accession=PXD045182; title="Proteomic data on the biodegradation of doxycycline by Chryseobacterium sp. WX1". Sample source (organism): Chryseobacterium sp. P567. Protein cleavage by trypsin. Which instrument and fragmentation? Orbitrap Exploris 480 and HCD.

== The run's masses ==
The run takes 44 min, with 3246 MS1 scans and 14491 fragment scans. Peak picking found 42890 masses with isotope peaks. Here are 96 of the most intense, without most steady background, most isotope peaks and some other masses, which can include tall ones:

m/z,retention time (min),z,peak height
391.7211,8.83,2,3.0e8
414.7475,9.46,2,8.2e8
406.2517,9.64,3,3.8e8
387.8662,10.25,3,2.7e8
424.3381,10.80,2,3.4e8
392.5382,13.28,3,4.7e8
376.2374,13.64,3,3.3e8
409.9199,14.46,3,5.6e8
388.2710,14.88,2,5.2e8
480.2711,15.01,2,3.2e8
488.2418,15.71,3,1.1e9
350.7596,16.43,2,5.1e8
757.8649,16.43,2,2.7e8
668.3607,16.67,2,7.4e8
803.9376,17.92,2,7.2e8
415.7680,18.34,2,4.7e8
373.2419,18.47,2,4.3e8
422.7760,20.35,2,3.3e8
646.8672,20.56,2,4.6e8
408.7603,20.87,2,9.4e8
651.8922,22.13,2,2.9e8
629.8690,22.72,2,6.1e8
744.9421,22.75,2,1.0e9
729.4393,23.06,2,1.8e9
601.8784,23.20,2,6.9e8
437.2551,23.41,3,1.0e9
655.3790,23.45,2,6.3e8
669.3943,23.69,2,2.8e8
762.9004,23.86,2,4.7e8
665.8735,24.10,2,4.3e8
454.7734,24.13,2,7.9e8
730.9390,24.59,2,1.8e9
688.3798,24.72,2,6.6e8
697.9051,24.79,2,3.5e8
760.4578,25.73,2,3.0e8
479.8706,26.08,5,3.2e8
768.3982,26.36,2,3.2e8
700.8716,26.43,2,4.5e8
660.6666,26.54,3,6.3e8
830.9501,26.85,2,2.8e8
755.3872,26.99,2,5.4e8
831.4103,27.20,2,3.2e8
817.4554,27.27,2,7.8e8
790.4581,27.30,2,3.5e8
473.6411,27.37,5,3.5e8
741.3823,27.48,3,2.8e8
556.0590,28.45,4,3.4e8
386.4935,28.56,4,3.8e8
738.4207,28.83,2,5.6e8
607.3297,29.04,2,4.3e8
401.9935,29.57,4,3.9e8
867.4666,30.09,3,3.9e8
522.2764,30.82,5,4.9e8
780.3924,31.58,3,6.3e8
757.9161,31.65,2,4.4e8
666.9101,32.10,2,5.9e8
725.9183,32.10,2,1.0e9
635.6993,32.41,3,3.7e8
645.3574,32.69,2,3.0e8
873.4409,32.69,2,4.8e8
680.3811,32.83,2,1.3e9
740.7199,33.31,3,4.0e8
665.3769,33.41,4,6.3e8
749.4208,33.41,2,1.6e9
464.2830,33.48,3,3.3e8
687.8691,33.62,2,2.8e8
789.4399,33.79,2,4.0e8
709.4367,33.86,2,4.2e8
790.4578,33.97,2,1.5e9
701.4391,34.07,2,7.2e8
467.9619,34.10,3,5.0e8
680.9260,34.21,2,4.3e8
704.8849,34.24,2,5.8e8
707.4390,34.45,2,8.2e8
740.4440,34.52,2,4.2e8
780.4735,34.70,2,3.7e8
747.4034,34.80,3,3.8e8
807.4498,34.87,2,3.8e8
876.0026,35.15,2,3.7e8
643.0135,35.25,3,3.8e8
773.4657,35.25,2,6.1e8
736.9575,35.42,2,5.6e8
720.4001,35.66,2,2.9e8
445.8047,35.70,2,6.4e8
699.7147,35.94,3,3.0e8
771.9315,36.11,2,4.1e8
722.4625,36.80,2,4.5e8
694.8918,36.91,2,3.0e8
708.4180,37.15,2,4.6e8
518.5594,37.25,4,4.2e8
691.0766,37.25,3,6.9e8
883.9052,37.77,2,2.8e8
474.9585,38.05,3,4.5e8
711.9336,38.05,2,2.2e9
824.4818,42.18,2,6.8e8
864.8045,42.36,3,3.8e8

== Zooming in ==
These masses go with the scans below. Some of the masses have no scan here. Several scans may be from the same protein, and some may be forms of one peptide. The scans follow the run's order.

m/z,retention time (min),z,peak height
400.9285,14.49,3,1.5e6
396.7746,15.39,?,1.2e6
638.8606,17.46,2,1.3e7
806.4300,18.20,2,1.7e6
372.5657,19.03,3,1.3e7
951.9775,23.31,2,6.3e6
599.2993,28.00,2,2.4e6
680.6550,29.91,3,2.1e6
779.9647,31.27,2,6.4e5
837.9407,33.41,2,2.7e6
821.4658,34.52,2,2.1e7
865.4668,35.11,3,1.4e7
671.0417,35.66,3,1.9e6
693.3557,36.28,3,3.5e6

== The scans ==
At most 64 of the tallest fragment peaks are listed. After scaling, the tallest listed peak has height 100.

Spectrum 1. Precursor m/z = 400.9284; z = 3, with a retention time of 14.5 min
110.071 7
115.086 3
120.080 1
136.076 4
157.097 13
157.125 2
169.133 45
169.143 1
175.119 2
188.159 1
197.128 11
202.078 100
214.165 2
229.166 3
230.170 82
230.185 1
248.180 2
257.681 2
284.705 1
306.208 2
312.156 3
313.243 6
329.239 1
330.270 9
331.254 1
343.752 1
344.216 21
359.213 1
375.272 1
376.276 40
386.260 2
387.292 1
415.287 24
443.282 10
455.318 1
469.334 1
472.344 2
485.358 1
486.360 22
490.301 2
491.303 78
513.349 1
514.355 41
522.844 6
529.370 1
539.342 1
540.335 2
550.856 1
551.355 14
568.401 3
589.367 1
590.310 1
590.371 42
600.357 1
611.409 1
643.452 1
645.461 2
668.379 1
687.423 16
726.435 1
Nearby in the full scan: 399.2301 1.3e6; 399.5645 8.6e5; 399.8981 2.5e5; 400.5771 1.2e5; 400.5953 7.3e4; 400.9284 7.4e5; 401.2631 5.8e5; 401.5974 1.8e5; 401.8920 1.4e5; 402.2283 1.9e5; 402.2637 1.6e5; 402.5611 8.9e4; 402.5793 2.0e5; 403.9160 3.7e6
What it could be:
- VGK(+229.16)PVDK(+229.16) - almost certain
Source protein: M13 family peptidase (EU348_16575, A0A411DQS2, Chryseobacterium indologenes)
Fragment annotation: 230.170 [intact tag] | 491.303 [y2] | 169.133 [int(PV-CO)] | 590.371 [y3] | 514.355 [b3] | 376.276 [y1] | 415.287 [int(GK(+229.16))] | 486.360 [a3] | 344.216 [y4++] | 687.423 [y4] | 551.355 [y6++] | 157.097 [b2] | 197.128 [int(PV)] | 522.844 [y5++] | 312.156 [int(PVD)] | 257.681 [b3++] | 306.208 [b4++] | 387.292 [int(GK(+229.16)-CO)] | 455.318 [int(K(+229.16)P)] | 611.409 [b4]

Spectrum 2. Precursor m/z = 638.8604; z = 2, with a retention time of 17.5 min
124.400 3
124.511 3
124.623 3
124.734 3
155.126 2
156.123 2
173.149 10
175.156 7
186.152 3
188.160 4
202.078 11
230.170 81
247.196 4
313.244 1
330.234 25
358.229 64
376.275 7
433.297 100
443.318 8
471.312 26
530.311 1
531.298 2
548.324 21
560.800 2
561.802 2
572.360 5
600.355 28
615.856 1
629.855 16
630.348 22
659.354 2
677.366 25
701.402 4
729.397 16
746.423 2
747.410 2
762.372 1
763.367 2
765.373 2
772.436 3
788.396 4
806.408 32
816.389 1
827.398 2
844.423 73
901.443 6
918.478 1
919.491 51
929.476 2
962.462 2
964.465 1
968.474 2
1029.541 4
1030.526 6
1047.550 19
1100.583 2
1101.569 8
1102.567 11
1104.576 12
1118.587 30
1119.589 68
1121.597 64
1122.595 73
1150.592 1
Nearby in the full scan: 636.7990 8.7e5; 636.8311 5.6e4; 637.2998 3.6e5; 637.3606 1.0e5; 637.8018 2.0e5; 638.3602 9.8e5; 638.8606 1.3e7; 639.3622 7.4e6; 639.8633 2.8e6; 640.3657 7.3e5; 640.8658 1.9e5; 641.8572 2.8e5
What it could be:
- (+229.16)-QLEEDGK(+229.16) - almost certain
Source protein: Crp/Fnr family transcriptional regulator (EU348_08715, A0A411DLK3, Chryseobacterium indologenes)
Fragment annotation: 433.297 [y2] | 230.170 [intact tag] | 844.423 [b5] | 358.229 [b1] | 919.491 [y6] | 806.408 [y5] | 600.355 [b3] | 471.312 [b2] | 330.234 [a1] | 677.366 [y4] | 630.348 [parent-NH3++] | 548.324 [y3] | 729.397 [b4] | 629.855 [parent-H2O++] | 443.318 [a2] | 376.275 [y1] | 901.443 [b6] | 572.360 [a3] | 701.402 [a4] | 788.396 [y5-H2O] | 827.398 [b5-NH3] | 659.354 [y4-H2O] | 531.298 [y3-NH3] | 530.311 [y3-H2O]

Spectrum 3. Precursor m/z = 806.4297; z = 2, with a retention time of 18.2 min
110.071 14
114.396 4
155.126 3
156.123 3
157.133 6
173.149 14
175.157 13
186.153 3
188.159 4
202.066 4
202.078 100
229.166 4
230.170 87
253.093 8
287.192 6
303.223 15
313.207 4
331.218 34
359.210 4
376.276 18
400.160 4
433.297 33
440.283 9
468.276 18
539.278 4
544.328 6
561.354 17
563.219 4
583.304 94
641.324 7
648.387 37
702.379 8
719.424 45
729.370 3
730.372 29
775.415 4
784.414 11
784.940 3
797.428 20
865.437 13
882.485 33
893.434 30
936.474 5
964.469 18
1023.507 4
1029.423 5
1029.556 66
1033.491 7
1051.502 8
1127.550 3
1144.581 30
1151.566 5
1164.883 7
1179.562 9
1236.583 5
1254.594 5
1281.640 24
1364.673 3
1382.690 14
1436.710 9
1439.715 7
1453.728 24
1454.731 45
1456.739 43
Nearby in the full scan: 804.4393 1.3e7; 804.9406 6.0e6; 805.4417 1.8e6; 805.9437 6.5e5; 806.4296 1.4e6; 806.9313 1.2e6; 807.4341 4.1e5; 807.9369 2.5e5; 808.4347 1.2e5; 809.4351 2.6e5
What it could be:
- (+229.16)-THDFYASQGK(+229.16) - almost certain
Source protein: Phosphoenolpyruvate carboxylase (EU348_09505, A0A411DM15, Chryseobacterium indologenes)
Fragment annotation: 583.304 [b3] | 230.170 [intact tag] | 1029.556 [y7] | 719.424 [y5] | 648.387 [y4] | 331.218 [b1] | 433.297 [y2] | 882.485 [y6] | 1144.581 [y8] | 893.434 [b5] | 730.372 [b4] | 1281.640 [y9] | 797.428 [parent-H2O++] | 376.276 [y1] | 468.276 [b2] | 964.469 [b6] | 561.354 [y3] | 303.223 [a1] | 110.071 [H immonium] | 865.437 [a5] | 1179.562 [b8] | 440.283 [a2] | 1051.502 [b7] | 253.093 [int(HD)] | 702.379 [a4] | 1033.491 [b7-H2O] | 641.324 [y9++] | 544.328 [y3-NH3] | 1236.583 [b9] | 936.474 [a6] | 1151.566 [a8] | 1023.507 [a7] | 400.160 [int(HDF)] | 1127.550 [y8-NH3]

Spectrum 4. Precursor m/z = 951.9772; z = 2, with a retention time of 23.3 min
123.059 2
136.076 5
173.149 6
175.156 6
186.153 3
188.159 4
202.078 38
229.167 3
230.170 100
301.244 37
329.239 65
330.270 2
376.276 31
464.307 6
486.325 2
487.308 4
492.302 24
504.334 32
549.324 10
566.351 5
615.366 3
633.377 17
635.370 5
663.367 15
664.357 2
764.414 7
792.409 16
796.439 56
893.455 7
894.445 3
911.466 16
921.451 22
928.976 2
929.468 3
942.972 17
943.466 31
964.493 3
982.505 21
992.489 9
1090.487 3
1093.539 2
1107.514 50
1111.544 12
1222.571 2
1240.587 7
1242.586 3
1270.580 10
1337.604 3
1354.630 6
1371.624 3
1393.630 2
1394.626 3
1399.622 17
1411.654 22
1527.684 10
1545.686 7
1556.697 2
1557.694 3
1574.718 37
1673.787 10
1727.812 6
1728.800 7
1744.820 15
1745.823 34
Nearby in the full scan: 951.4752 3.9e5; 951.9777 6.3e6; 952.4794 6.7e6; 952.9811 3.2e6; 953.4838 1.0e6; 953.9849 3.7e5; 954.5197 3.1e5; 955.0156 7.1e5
What it could be:
- (+229.16)-VYGNEEADYEQK(+229.16) - almost certain
Source protein: Phosphoenolpyruvate carboxylase (EU348_09505, A0A411DM15, Chryseobacterium indologenes)
Fragment annotation: 230.170 [intact tag] | 329.239 [b1] | 796.439 [y4] | 1107.514 [b8] | 1574.718 [y11] | 301.244 [a1] | 504.334 [y2] | 943.466 [parent-NH3++] | 376.276 [y1] | 492.302 [b2] | 921.451 [b6] | 1411.654 [y10] | 982.505 [y6] | 1399.622 [b10] | 633.377 [y3] | 942.972 [parent-H2O++] | 911.466 [y5] | 792.409 [b5] | 663.367 [b4] | 1111.544 [y7] | 549.324 [b3] | 1527.684 [b11] | 1270.580 [b9] | 992.489 [b7] | 893.455 [y5-H2O] | 1240.587 [y8] | 764.414 [a5] | 1354.630 [y9] | 464.307 [a2] | 635.370 [a4] | 136.076 [Y immonium] | 487.308 [y2-NH3] | 1557.694 [y11-NH3] | 1337.604 [y9-NH3] | 1242.586 [a9] | 1371.624 [a10] | 1090.487 [b8-NH3] | 615.366 [y3-H2O] | 1394.626 [y10-NH3] | 964.493 [y6-H2O] | 894.445 [y5-NH3] | 1093.539 [y7-H2O] | 1222.571 [y8-H2O] | 486.325 [y2-H2O] | 1556.697 [y11-H2O]

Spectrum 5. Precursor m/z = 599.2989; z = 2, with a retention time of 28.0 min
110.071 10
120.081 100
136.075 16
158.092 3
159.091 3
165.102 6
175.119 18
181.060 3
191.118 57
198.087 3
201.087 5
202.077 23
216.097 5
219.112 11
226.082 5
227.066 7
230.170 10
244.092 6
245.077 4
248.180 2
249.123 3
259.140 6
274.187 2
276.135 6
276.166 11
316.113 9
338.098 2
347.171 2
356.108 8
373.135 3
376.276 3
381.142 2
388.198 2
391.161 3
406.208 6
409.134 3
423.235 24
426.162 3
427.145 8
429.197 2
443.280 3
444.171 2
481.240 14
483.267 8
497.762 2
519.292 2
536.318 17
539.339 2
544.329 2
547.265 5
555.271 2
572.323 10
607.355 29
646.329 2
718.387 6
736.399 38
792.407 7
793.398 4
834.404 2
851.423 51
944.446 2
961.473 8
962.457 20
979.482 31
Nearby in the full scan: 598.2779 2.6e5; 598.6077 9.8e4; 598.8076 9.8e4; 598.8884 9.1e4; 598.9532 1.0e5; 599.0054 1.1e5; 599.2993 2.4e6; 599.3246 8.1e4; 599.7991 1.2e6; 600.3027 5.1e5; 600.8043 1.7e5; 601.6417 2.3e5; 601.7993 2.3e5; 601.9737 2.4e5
What it could be:
- AFQDEALFTR - almost certain
Source protein: HlyD family efflux transporter periplasmic adaptor subunit (EU348_20230, A0A411DSM0, Chryseobacterium indologenes)
Fragment annotation: 120.081 [F immonium] | 191.118 [a2] | 851.423 [y7] | 736.399 [y6] | 979.482 [y8] | 607.355 [y5] | 423.235 [y3] | 962.457 [y8-NH3] | 175.119 [y1] | 536.318 [y4] | 481.240 [y8-H2O++] | 219.112 [b2] | 276.166 [y2] | 316.113 [int(DEA)] | 961.473 [y8-H2O] | 227.066 [int(DE-H2O)] | 406.208 [y3-NH3] | 259.140 [y2-NH3] | 244.092 [int(QD)] | 276.135 [int(FQ)] | 718.387 [y6-H2O] | 216.097 [int(QD-CO)] | 201.087 [int(EA)] | 245.077 [int(DE)] | 158.092 [y1-NH3] | 249.123 [int(FT)] | 391.161 [int(FQD)] | 373.135 [int(QDE)] | 519.292 [y4-NH3] | 429.197 [int(DEAL)] | 555.271 [y9-NH3++] | 444.171 [int(QDEA)] | 347.171 [b3] | 834.404 [y7-NH3]

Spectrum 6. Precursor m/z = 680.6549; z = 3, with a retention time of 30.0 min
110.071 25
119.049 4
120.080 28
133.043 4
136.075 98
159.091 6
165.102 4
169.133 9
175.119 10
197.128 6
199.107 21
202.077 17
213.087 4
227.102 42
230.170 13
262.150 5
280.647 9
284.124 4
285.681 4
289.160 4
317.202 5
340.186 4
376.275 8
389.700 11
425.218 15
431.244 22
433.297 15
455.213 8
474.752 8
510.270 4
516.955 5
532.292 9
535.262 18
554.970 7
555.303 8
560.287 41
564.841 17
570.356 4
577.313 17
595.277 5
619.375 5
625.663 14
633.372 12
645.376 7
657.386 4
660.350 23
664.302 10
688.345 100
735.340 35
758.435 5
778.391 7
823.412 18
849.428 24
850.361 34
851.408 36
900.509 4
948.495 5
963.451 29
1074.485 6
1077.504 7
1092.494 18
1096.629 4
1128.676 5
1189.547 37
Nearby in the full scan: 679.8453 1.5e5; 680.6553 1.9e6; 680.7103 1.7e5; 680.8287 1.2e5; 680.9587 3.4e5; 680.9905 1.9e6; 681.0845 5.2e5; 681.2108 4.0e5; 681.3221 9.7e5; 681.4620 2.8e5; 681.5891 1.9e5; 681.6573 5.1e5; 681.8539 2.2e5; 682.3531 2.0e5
What it could be:
- (+229.16)-SNEQYPEIDAESWSR - almost certain
Source protein: FUSC family protein (EU348_03585, A0A411DIT6, Chryseobacterium indologenes)
Fragment annotation: 688.345 [b4] | 136.075 [Y immonium] | 227.102 [int(PE)] | 560.287 [b3] | 1189.547 [y10] | 851.408 [b5] | 735.340 [y6] | 850.361 [y7] | 963.451 [y8] | 660.350 [a4] | 431.244 [b2] | 199.107 [int(PE-CO)] | 823.412 [a5] | 535.262 [y4] | 1092.494 [y9] | 230.170 [intact tag] | 664.302 [y5] | 175.119 [y1] | 532.292 [a3] | 455.213 [int(PEID)] | 1077.504 [b7] | 1074.485 [y9-H2O] | 159.091 [W immonium] | 262.150 [y2] | 595.277 [y10++] | 317.202 [b1] | 340.186 [int(PEI)]

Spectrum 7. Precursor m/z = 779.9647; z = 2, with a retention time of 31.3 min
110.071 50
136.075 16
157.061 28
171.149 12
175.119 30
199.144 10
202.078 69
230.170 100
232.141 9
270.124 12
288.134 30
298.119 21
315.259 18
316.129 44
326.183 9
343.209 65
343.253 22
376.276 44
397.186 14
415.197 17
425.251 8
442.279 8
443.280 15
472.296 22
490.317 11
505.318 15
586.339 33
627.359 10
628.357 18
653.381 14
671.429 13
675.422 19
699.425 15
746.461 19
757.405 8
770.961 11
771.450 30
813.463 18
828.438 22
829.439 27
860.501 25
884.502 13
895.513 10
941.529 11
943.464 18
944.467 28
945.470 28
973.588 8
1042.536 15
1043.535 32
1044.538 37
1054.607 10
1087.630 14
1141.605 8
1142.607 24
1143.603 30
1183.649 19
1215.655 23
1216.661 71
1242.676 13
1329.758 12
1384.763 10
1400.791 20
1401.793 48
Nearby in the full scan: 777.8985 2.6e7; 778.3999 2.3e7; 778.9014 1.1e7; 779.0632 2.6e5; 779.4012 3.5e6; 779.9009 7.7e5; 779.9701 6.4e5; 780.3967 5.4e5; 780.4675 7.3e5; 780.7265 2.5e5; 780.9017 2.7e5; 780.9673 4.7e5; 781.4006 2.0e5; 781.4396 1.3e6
What it could be:
- (+229.16)-IENINAGLEK(+229.16) - almost certain
Source protein: Lipoprotein (EG352_15570, A0AAD1DVR1, Chryseobacterium indologenes)
Fragment annotation: 230.170 [intact tag] | 1216.661 [y9] | 376.276 [y1] | 586.339 [b3] | 771.450 [parent-NH3++] | 860.501 [y6] | 343.253 [b1] | 472.296 [b2] | 1183.649 [b9] | 675.422 [y4] | 746.461 [y5] | 813.463 [b5] | 315.259 [a1] | 699.425 [b4] | 505.318 [y2] | 1087.630 [y8] | 884.502 [b6] | 671.429 [a4] | 941.529 [b7] | 770.961 [parent-H2O++] | 1054.607 [b8] | 973.588 [y7]

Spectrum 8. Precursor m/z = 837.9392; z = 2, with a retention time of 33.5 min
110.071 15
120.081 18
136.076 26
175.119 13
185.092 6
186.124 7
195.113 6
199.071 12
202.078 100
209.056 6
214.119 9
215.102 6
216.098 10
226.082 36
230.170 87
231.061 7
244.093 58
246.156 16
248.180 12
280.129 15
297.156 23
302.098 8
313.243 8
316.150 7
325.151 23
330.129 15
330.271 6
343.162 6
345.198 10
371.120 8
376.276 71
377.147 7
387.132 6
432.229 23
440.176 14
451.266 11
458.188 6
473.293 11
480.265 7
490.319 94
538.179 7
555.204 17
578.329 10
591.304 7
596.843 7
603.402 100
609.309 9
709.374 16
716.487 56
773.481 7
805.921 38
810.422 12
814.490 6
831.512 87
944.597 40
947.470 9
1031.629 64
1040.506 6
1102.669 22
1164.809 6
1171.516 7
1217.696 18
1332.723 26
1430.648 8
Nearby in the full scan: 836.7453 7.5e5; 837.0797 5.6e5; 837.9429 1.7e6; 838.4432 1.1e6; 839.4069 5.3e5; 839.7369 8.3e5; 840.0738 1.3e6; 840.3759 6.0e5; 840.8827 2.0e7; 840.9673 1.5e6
What it could be:
- ENVDDASLDILNK(+229.16) - almost certain
Source protein: M13 family peptidase (EU348_16575, A0A411DQS2, Chryseobacterium indologenes)
Fragment annotation: 603.402 [y3] | 490.319 [y2] | 831.512 [y5] | 230.170 [intact tag] | 376.276 [y1] | 1031.629 [y7] | 244.093 [b2] | 716.487 [y4] | 944.597 [y6] | 226.082 [b2-H2O] | 1332.723 [y10] | 325.151 [b3-H2O] | 1102.669 [y8] | 1217.696 [y9] | 555.204 [b5-H2O] | 330.129 [int(VDD)] | 440.176 [b4-H2O] | 473.293 [y2-NH3] | 216.098 [a2] | 214.119 [int(NV)] | 302.098 [int(DDA)] | 231.061 [int(DD)] | 316.150 [int(SLD)] | 186.124 [int(NV-CO)] | 215.102 [int(VD)] | 814.490 [y5-NH3] | 458.188 [b4] | 343.162 [b3]

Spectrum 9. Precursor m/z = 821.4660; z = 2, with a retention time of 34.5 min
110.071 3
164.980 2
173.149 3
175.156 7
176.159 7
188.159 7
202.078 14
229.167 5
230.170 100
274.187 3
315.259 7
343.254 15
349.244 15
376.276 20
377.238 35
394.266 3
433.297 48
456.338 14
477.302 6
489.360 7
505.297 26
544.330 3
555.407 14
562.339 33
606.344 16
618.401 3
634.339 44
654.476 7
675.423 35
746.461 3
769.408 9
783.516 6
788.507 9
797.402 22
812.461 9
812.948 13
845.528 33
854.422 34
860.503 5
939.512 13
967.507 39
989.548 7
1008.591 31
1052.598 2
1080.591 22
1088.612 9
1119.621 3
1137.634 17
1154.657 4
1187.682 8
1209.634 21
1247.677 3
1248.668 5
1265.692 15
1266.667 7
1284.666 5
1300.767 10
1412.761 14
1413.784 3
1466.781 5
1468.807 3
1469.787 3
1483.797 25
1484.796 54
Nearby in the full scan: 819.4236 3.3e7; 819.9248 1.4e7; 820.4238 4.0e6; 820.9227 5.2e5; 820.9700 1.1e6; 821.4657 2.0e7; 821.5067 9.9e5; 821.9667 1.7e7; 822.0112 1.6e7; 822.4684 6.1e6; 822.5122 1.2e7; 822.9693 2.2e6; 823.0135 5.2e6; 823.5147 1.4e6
What it could be:
- (+229.16)-FQEYGIIEGK(+229.16) - almost certain
Source protein: HlyD family efflux transporter periplasmic adaptor subunit (EU348_20230, A0A411DSM0, Chryseobacterium indologenes)
Fragment annotation: 230.170 [intact tag] | 433.297 [y2] | 634.339 [b3] | 967.507 [b6] | 377.238 [b1] | 675.423 [y4] | 854.422 [b5] | 845.528 [y6] | 562.339 [y3] | 1008.591 [y7] | 505.297 [b2] | 1080.591 [b7] | 797.402 [b4] | 1209.634 [b8] | 376.276 [y1] | 1137.634 [y8] | 606.344 [a3] | 349.244 [a1] | 1265.692 [y9] | 939.512 [a6] | 812.948 [parent-NH3++] | 788.507 [y5] | 812.461 [parent-H2O++] | 769.408 [a4] | 1266.667 [b9] | 477.302 [a2] | 1119.621 [y8-H2O] | 544.330 [y3-H2O] | 1247.677 [y9-H2O] | 1052.598 [a7]

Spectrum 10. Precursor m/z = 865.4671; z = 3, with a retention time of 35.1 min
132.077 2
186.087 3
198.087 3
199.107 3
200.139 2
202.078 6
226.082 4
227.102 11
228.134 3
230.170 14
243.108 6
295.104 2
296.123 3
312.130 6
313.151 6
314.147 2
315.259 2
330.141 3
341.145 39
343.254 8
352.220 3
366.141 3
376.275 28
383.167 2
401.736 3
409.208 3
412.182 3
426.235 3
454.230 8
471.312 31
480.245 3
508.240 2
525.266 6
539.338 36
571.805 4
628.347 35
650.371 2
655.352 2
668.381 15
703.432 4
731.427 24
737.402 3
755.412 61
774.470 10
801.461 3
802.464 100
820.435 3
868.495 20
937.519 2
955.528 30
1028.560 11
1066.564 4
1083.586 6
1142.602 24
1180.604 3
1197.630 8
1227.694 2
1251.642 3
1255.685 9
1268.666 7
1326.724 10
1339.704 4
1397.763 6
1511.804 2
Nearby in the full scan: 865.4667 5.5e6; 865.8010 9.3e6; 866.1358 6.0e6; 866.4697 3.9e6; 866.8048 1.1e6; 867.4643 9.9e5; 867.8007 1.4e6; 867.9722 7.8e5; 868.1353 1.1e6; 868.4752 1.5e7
What it could be:
- (+229.16)-LQPYAPENLAANQSISEYK(+229.16) - almost certain
Source protein: HlyD family efflux transporter periplasmic adaptor subunit (EU348_20230, A0A411DSM0, Chryseobacterium indologenes)
Fragment annotation: 802.464 [b5] | 755.412 [y4] | 341.145 [int(PEN)] | 539.338 [y2] | 471.312 [b2] | 955.528 [y6] | 376.275 [y1] | 731.427 [b4] | 1142.602 [b8] | 868.495 [y5] | 668.381 [y3] | 230.170 [intact tag] | 1028.560 [b7] | 227.102 [int(PE)] | 1326.724 [b10] | 774.470 [a5] | 1255.685 [b9] | 454.230 [int(PENL)] | 1197.630 [y8] | 343.254 [b1] | 1268.666 [y9] | 243.108 [int(NQ)] | 1083.586 [y7] | 312.130 [int(NQS-H2O)] | 1397.763 [b11] | 525.266 [int(PENLA)] | 703.432 [a4] | 1339.704 [y10] | 1066.564 [y7-NH3] | 737.402 [y4-H2O] | 426.235 [y5-NH3++] | 199.107 [int(PE-CO)] | 228.134 [int(NL)] | 1180.604 [y8-NH3] | 1251.642 [y9-NH3] | 412.182 [int(APEN)] | 330.141 [int(NQS)] | 186.087 [int(AN)] | 200.139 [int(NL-CO)] | 937.519 [y6-H2O] | 650.371 [y3-H2O] | 315.259 [a1] | 1227.694 [a9] | 1511.804 [b12] | 314.147 [int(ANQ)]

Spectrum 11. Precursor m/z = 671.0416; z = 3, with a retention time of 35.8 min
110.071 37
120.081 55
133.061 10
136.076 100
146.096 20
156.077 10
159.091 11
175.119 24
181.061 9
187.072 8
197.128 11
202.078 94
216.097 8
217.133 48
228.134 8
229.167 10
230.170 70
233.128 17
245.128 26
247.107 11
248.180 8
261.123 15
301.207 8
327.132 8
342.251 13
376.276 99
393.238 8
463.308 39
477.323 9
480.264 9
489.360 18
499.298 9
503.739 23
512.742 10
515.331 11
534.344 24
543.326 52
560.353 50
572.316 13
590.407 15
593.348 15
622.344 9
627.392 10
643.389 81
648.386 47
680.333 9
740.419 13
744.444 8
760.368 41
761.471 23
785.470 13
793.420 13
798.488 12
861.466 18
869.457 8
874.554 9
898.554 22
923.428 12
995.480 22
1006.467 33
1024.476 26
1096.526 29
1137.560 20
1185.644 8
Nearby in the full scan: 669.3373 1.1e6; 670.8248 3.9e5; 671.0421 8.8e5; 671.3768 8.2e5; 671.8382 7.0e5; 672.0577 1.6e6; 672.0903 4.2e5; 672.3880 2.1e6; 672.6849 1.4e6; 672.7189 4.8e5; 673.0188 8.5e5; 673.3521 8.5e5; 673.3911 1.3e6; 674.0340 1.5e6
What it could be:
- (+229.16)-ADGTGEYTIILNASK(+229.16) - almost certain
Source protein: Lipoprotein (EG352_15570, A0AAD1DVR1, Chryseobacterium indologenes)
Fragment annotation: 136.076 [Y immonium] | 376.276 [y1] | 230.170 [intact tag] | 648.386 [y4] | 760.368 [b6] | 463.308 [y2] | 1006.467 [b8-H2O] | 1024.476 [b8] | 534.344 [y3] | 761.471 [y5] | 1137.560 [b9] | 923.428 [b7] | 874.554 [y6] | 216.097 [int(GTG)] | 301.207 [b1] | 744.444 [y5-NH3]

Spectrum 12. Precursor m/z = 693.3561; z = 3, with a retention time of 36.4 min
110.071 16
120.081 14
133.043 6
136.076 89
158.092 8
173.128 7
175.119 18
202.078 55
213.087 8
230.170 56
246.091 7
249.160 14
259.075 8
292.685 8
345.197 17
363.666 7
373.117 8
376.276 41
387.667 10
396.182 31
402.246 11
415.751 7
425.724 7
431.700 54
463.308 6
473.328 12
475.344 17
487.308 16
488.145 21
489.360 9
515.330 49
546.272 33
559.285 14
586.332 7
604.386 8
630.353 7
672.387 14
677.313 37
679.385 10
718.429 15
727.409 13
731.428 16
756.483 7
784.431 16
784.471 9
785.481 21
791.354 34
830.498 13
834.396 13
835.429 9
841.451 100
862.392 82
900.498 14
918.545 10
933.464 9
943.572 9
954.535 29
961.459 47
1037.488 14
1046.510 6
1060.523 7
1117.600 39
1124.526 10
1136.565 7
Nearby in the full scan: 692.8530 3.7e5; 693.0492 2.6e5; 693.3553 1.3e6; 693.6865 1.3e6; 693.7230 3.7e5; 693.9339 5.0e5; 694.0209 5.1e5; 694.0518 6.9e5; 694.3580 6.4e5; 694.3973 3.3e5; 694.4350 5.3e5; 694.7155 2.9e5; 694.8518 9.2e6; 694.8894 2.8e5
What it could be:
- (+229.16)-N(+0.98)SNMNAVYLGGPDLGLGR - highly likely
Source protein: a variant or close relative of M13 family peptidase (EU348_16575, A0A411DQS2, Chryseobacterium indologenes)
Fragment annotation: 841.451 [y9] | 136.076 [Y immonium] | 862.392 [b6] | 230.170 [intact tag] | 515.330 [y5] | 961.459 [b7] | 1117.600 [y11] | 677.313 [b4] | 791.354 [b5] | 546.272 [b3] | 954.535 [y10] | 175.119 [y1] | 345.197 [b1] | 784.431 [y8] | 727.409 [y7] | 834.396 [a6] | 402.246 [y4] | 1124.526 [b8] | 933.464 [a7] | 213.087 [int(PD)] | 158.092 [y1-NH3] | 630.353 [y6] | 246.091 [int(NM)]

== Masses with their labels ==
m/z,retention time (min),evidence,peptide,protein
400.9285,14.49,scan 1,VGK(+229.16)PVDK(+229.16),M13 family peptidase (A0A411DQS2)
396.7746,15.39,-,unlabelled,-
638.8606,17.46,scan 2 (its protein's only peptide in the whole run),(+229.16)-QLEEDGK(+229.16),Crp/Fnr family transcriptional regulator (A0A411DLK3) (rests on one peptide)
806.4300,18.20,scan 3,(+229.16)-THDFYASQGK(+229.16),Phosphoenolpyruvate carboxylase (A0A411DM15)
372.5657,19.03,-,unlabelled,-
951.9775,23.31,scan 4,(+229.16)-VYGNEEADYEQK(+229.16),Phosphoenolpyruvate carboxylase (A0A411DM15)
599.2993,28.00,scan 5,AFQDEALFTR,HlyD family efflux transporter periplasmic adaptor subunit (A0A411DSM0)
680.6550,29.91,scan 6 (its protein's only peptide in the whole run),(+229.16)-SNEQYPEIDAESWSR,FUSC family protein (A0A411DIT6) (rests on one peptide)
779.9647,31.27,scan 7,(+229.16)-IENINAGLEK(+229.16),Lipoprotein (A0AAD1DVR1)
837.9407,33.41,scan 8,ENVDDASLDILNK(+229.16),M13 family peptidase (A0A411DQS2)
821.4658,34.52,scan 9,(+229.16)-FQEYGIIEGK(+229.16),HlyD family efflux transporter periplasmic adaptor subunit (A0A411DSM0)
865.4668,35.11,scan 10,(+229.16)-LQPYAPENLAANQSISEYK(+229.16),HlyD family efflux transporter periplasmic adaptor subunit (A0A411DSM0)
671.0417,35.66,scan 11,(+229.16)-ADGTGEYTIILNASK(+229.16),Lipoprotein (A0AAD1DVR1)
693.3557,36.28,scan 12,(+229.16)-N(+0.98)SNMNAVYLGGPDLGLGR,a variant or close relative of M13 family peptidase (A0A411DQS2)

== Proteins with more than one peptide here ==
- Scans 1, 8 and 12: 3 peptides of M13 family peptidase (EU348_16575, A0A411DQS2, Chryseobacterium indologenes) or of its close relatives.
- Scans 3 and 4: 2 peptides of Phosphoenolpyruvate carboxylase (EU348_09505, A0A411DM15, Chryseobacterium indologenes). These scans cover residues 375-386 and 557-566 of its 844 residues.
- Scans 5, 9 and 10: 3 peptides of HlyD family efflux transporter periplasmic adaptor subunit (EU348_20230, A0A411DSM0, Chryseobacterium indologenes). These scans cover residues 150-178 and 358-367 of its 434 residues.
- Scans 7 and 11: 2 peptides of Lipoprotein (EG352_15570, A0AAD1DVR1, Chryseobacterium indologenes). These scans cover residues 31-45 and 110-119 of its 222 residues.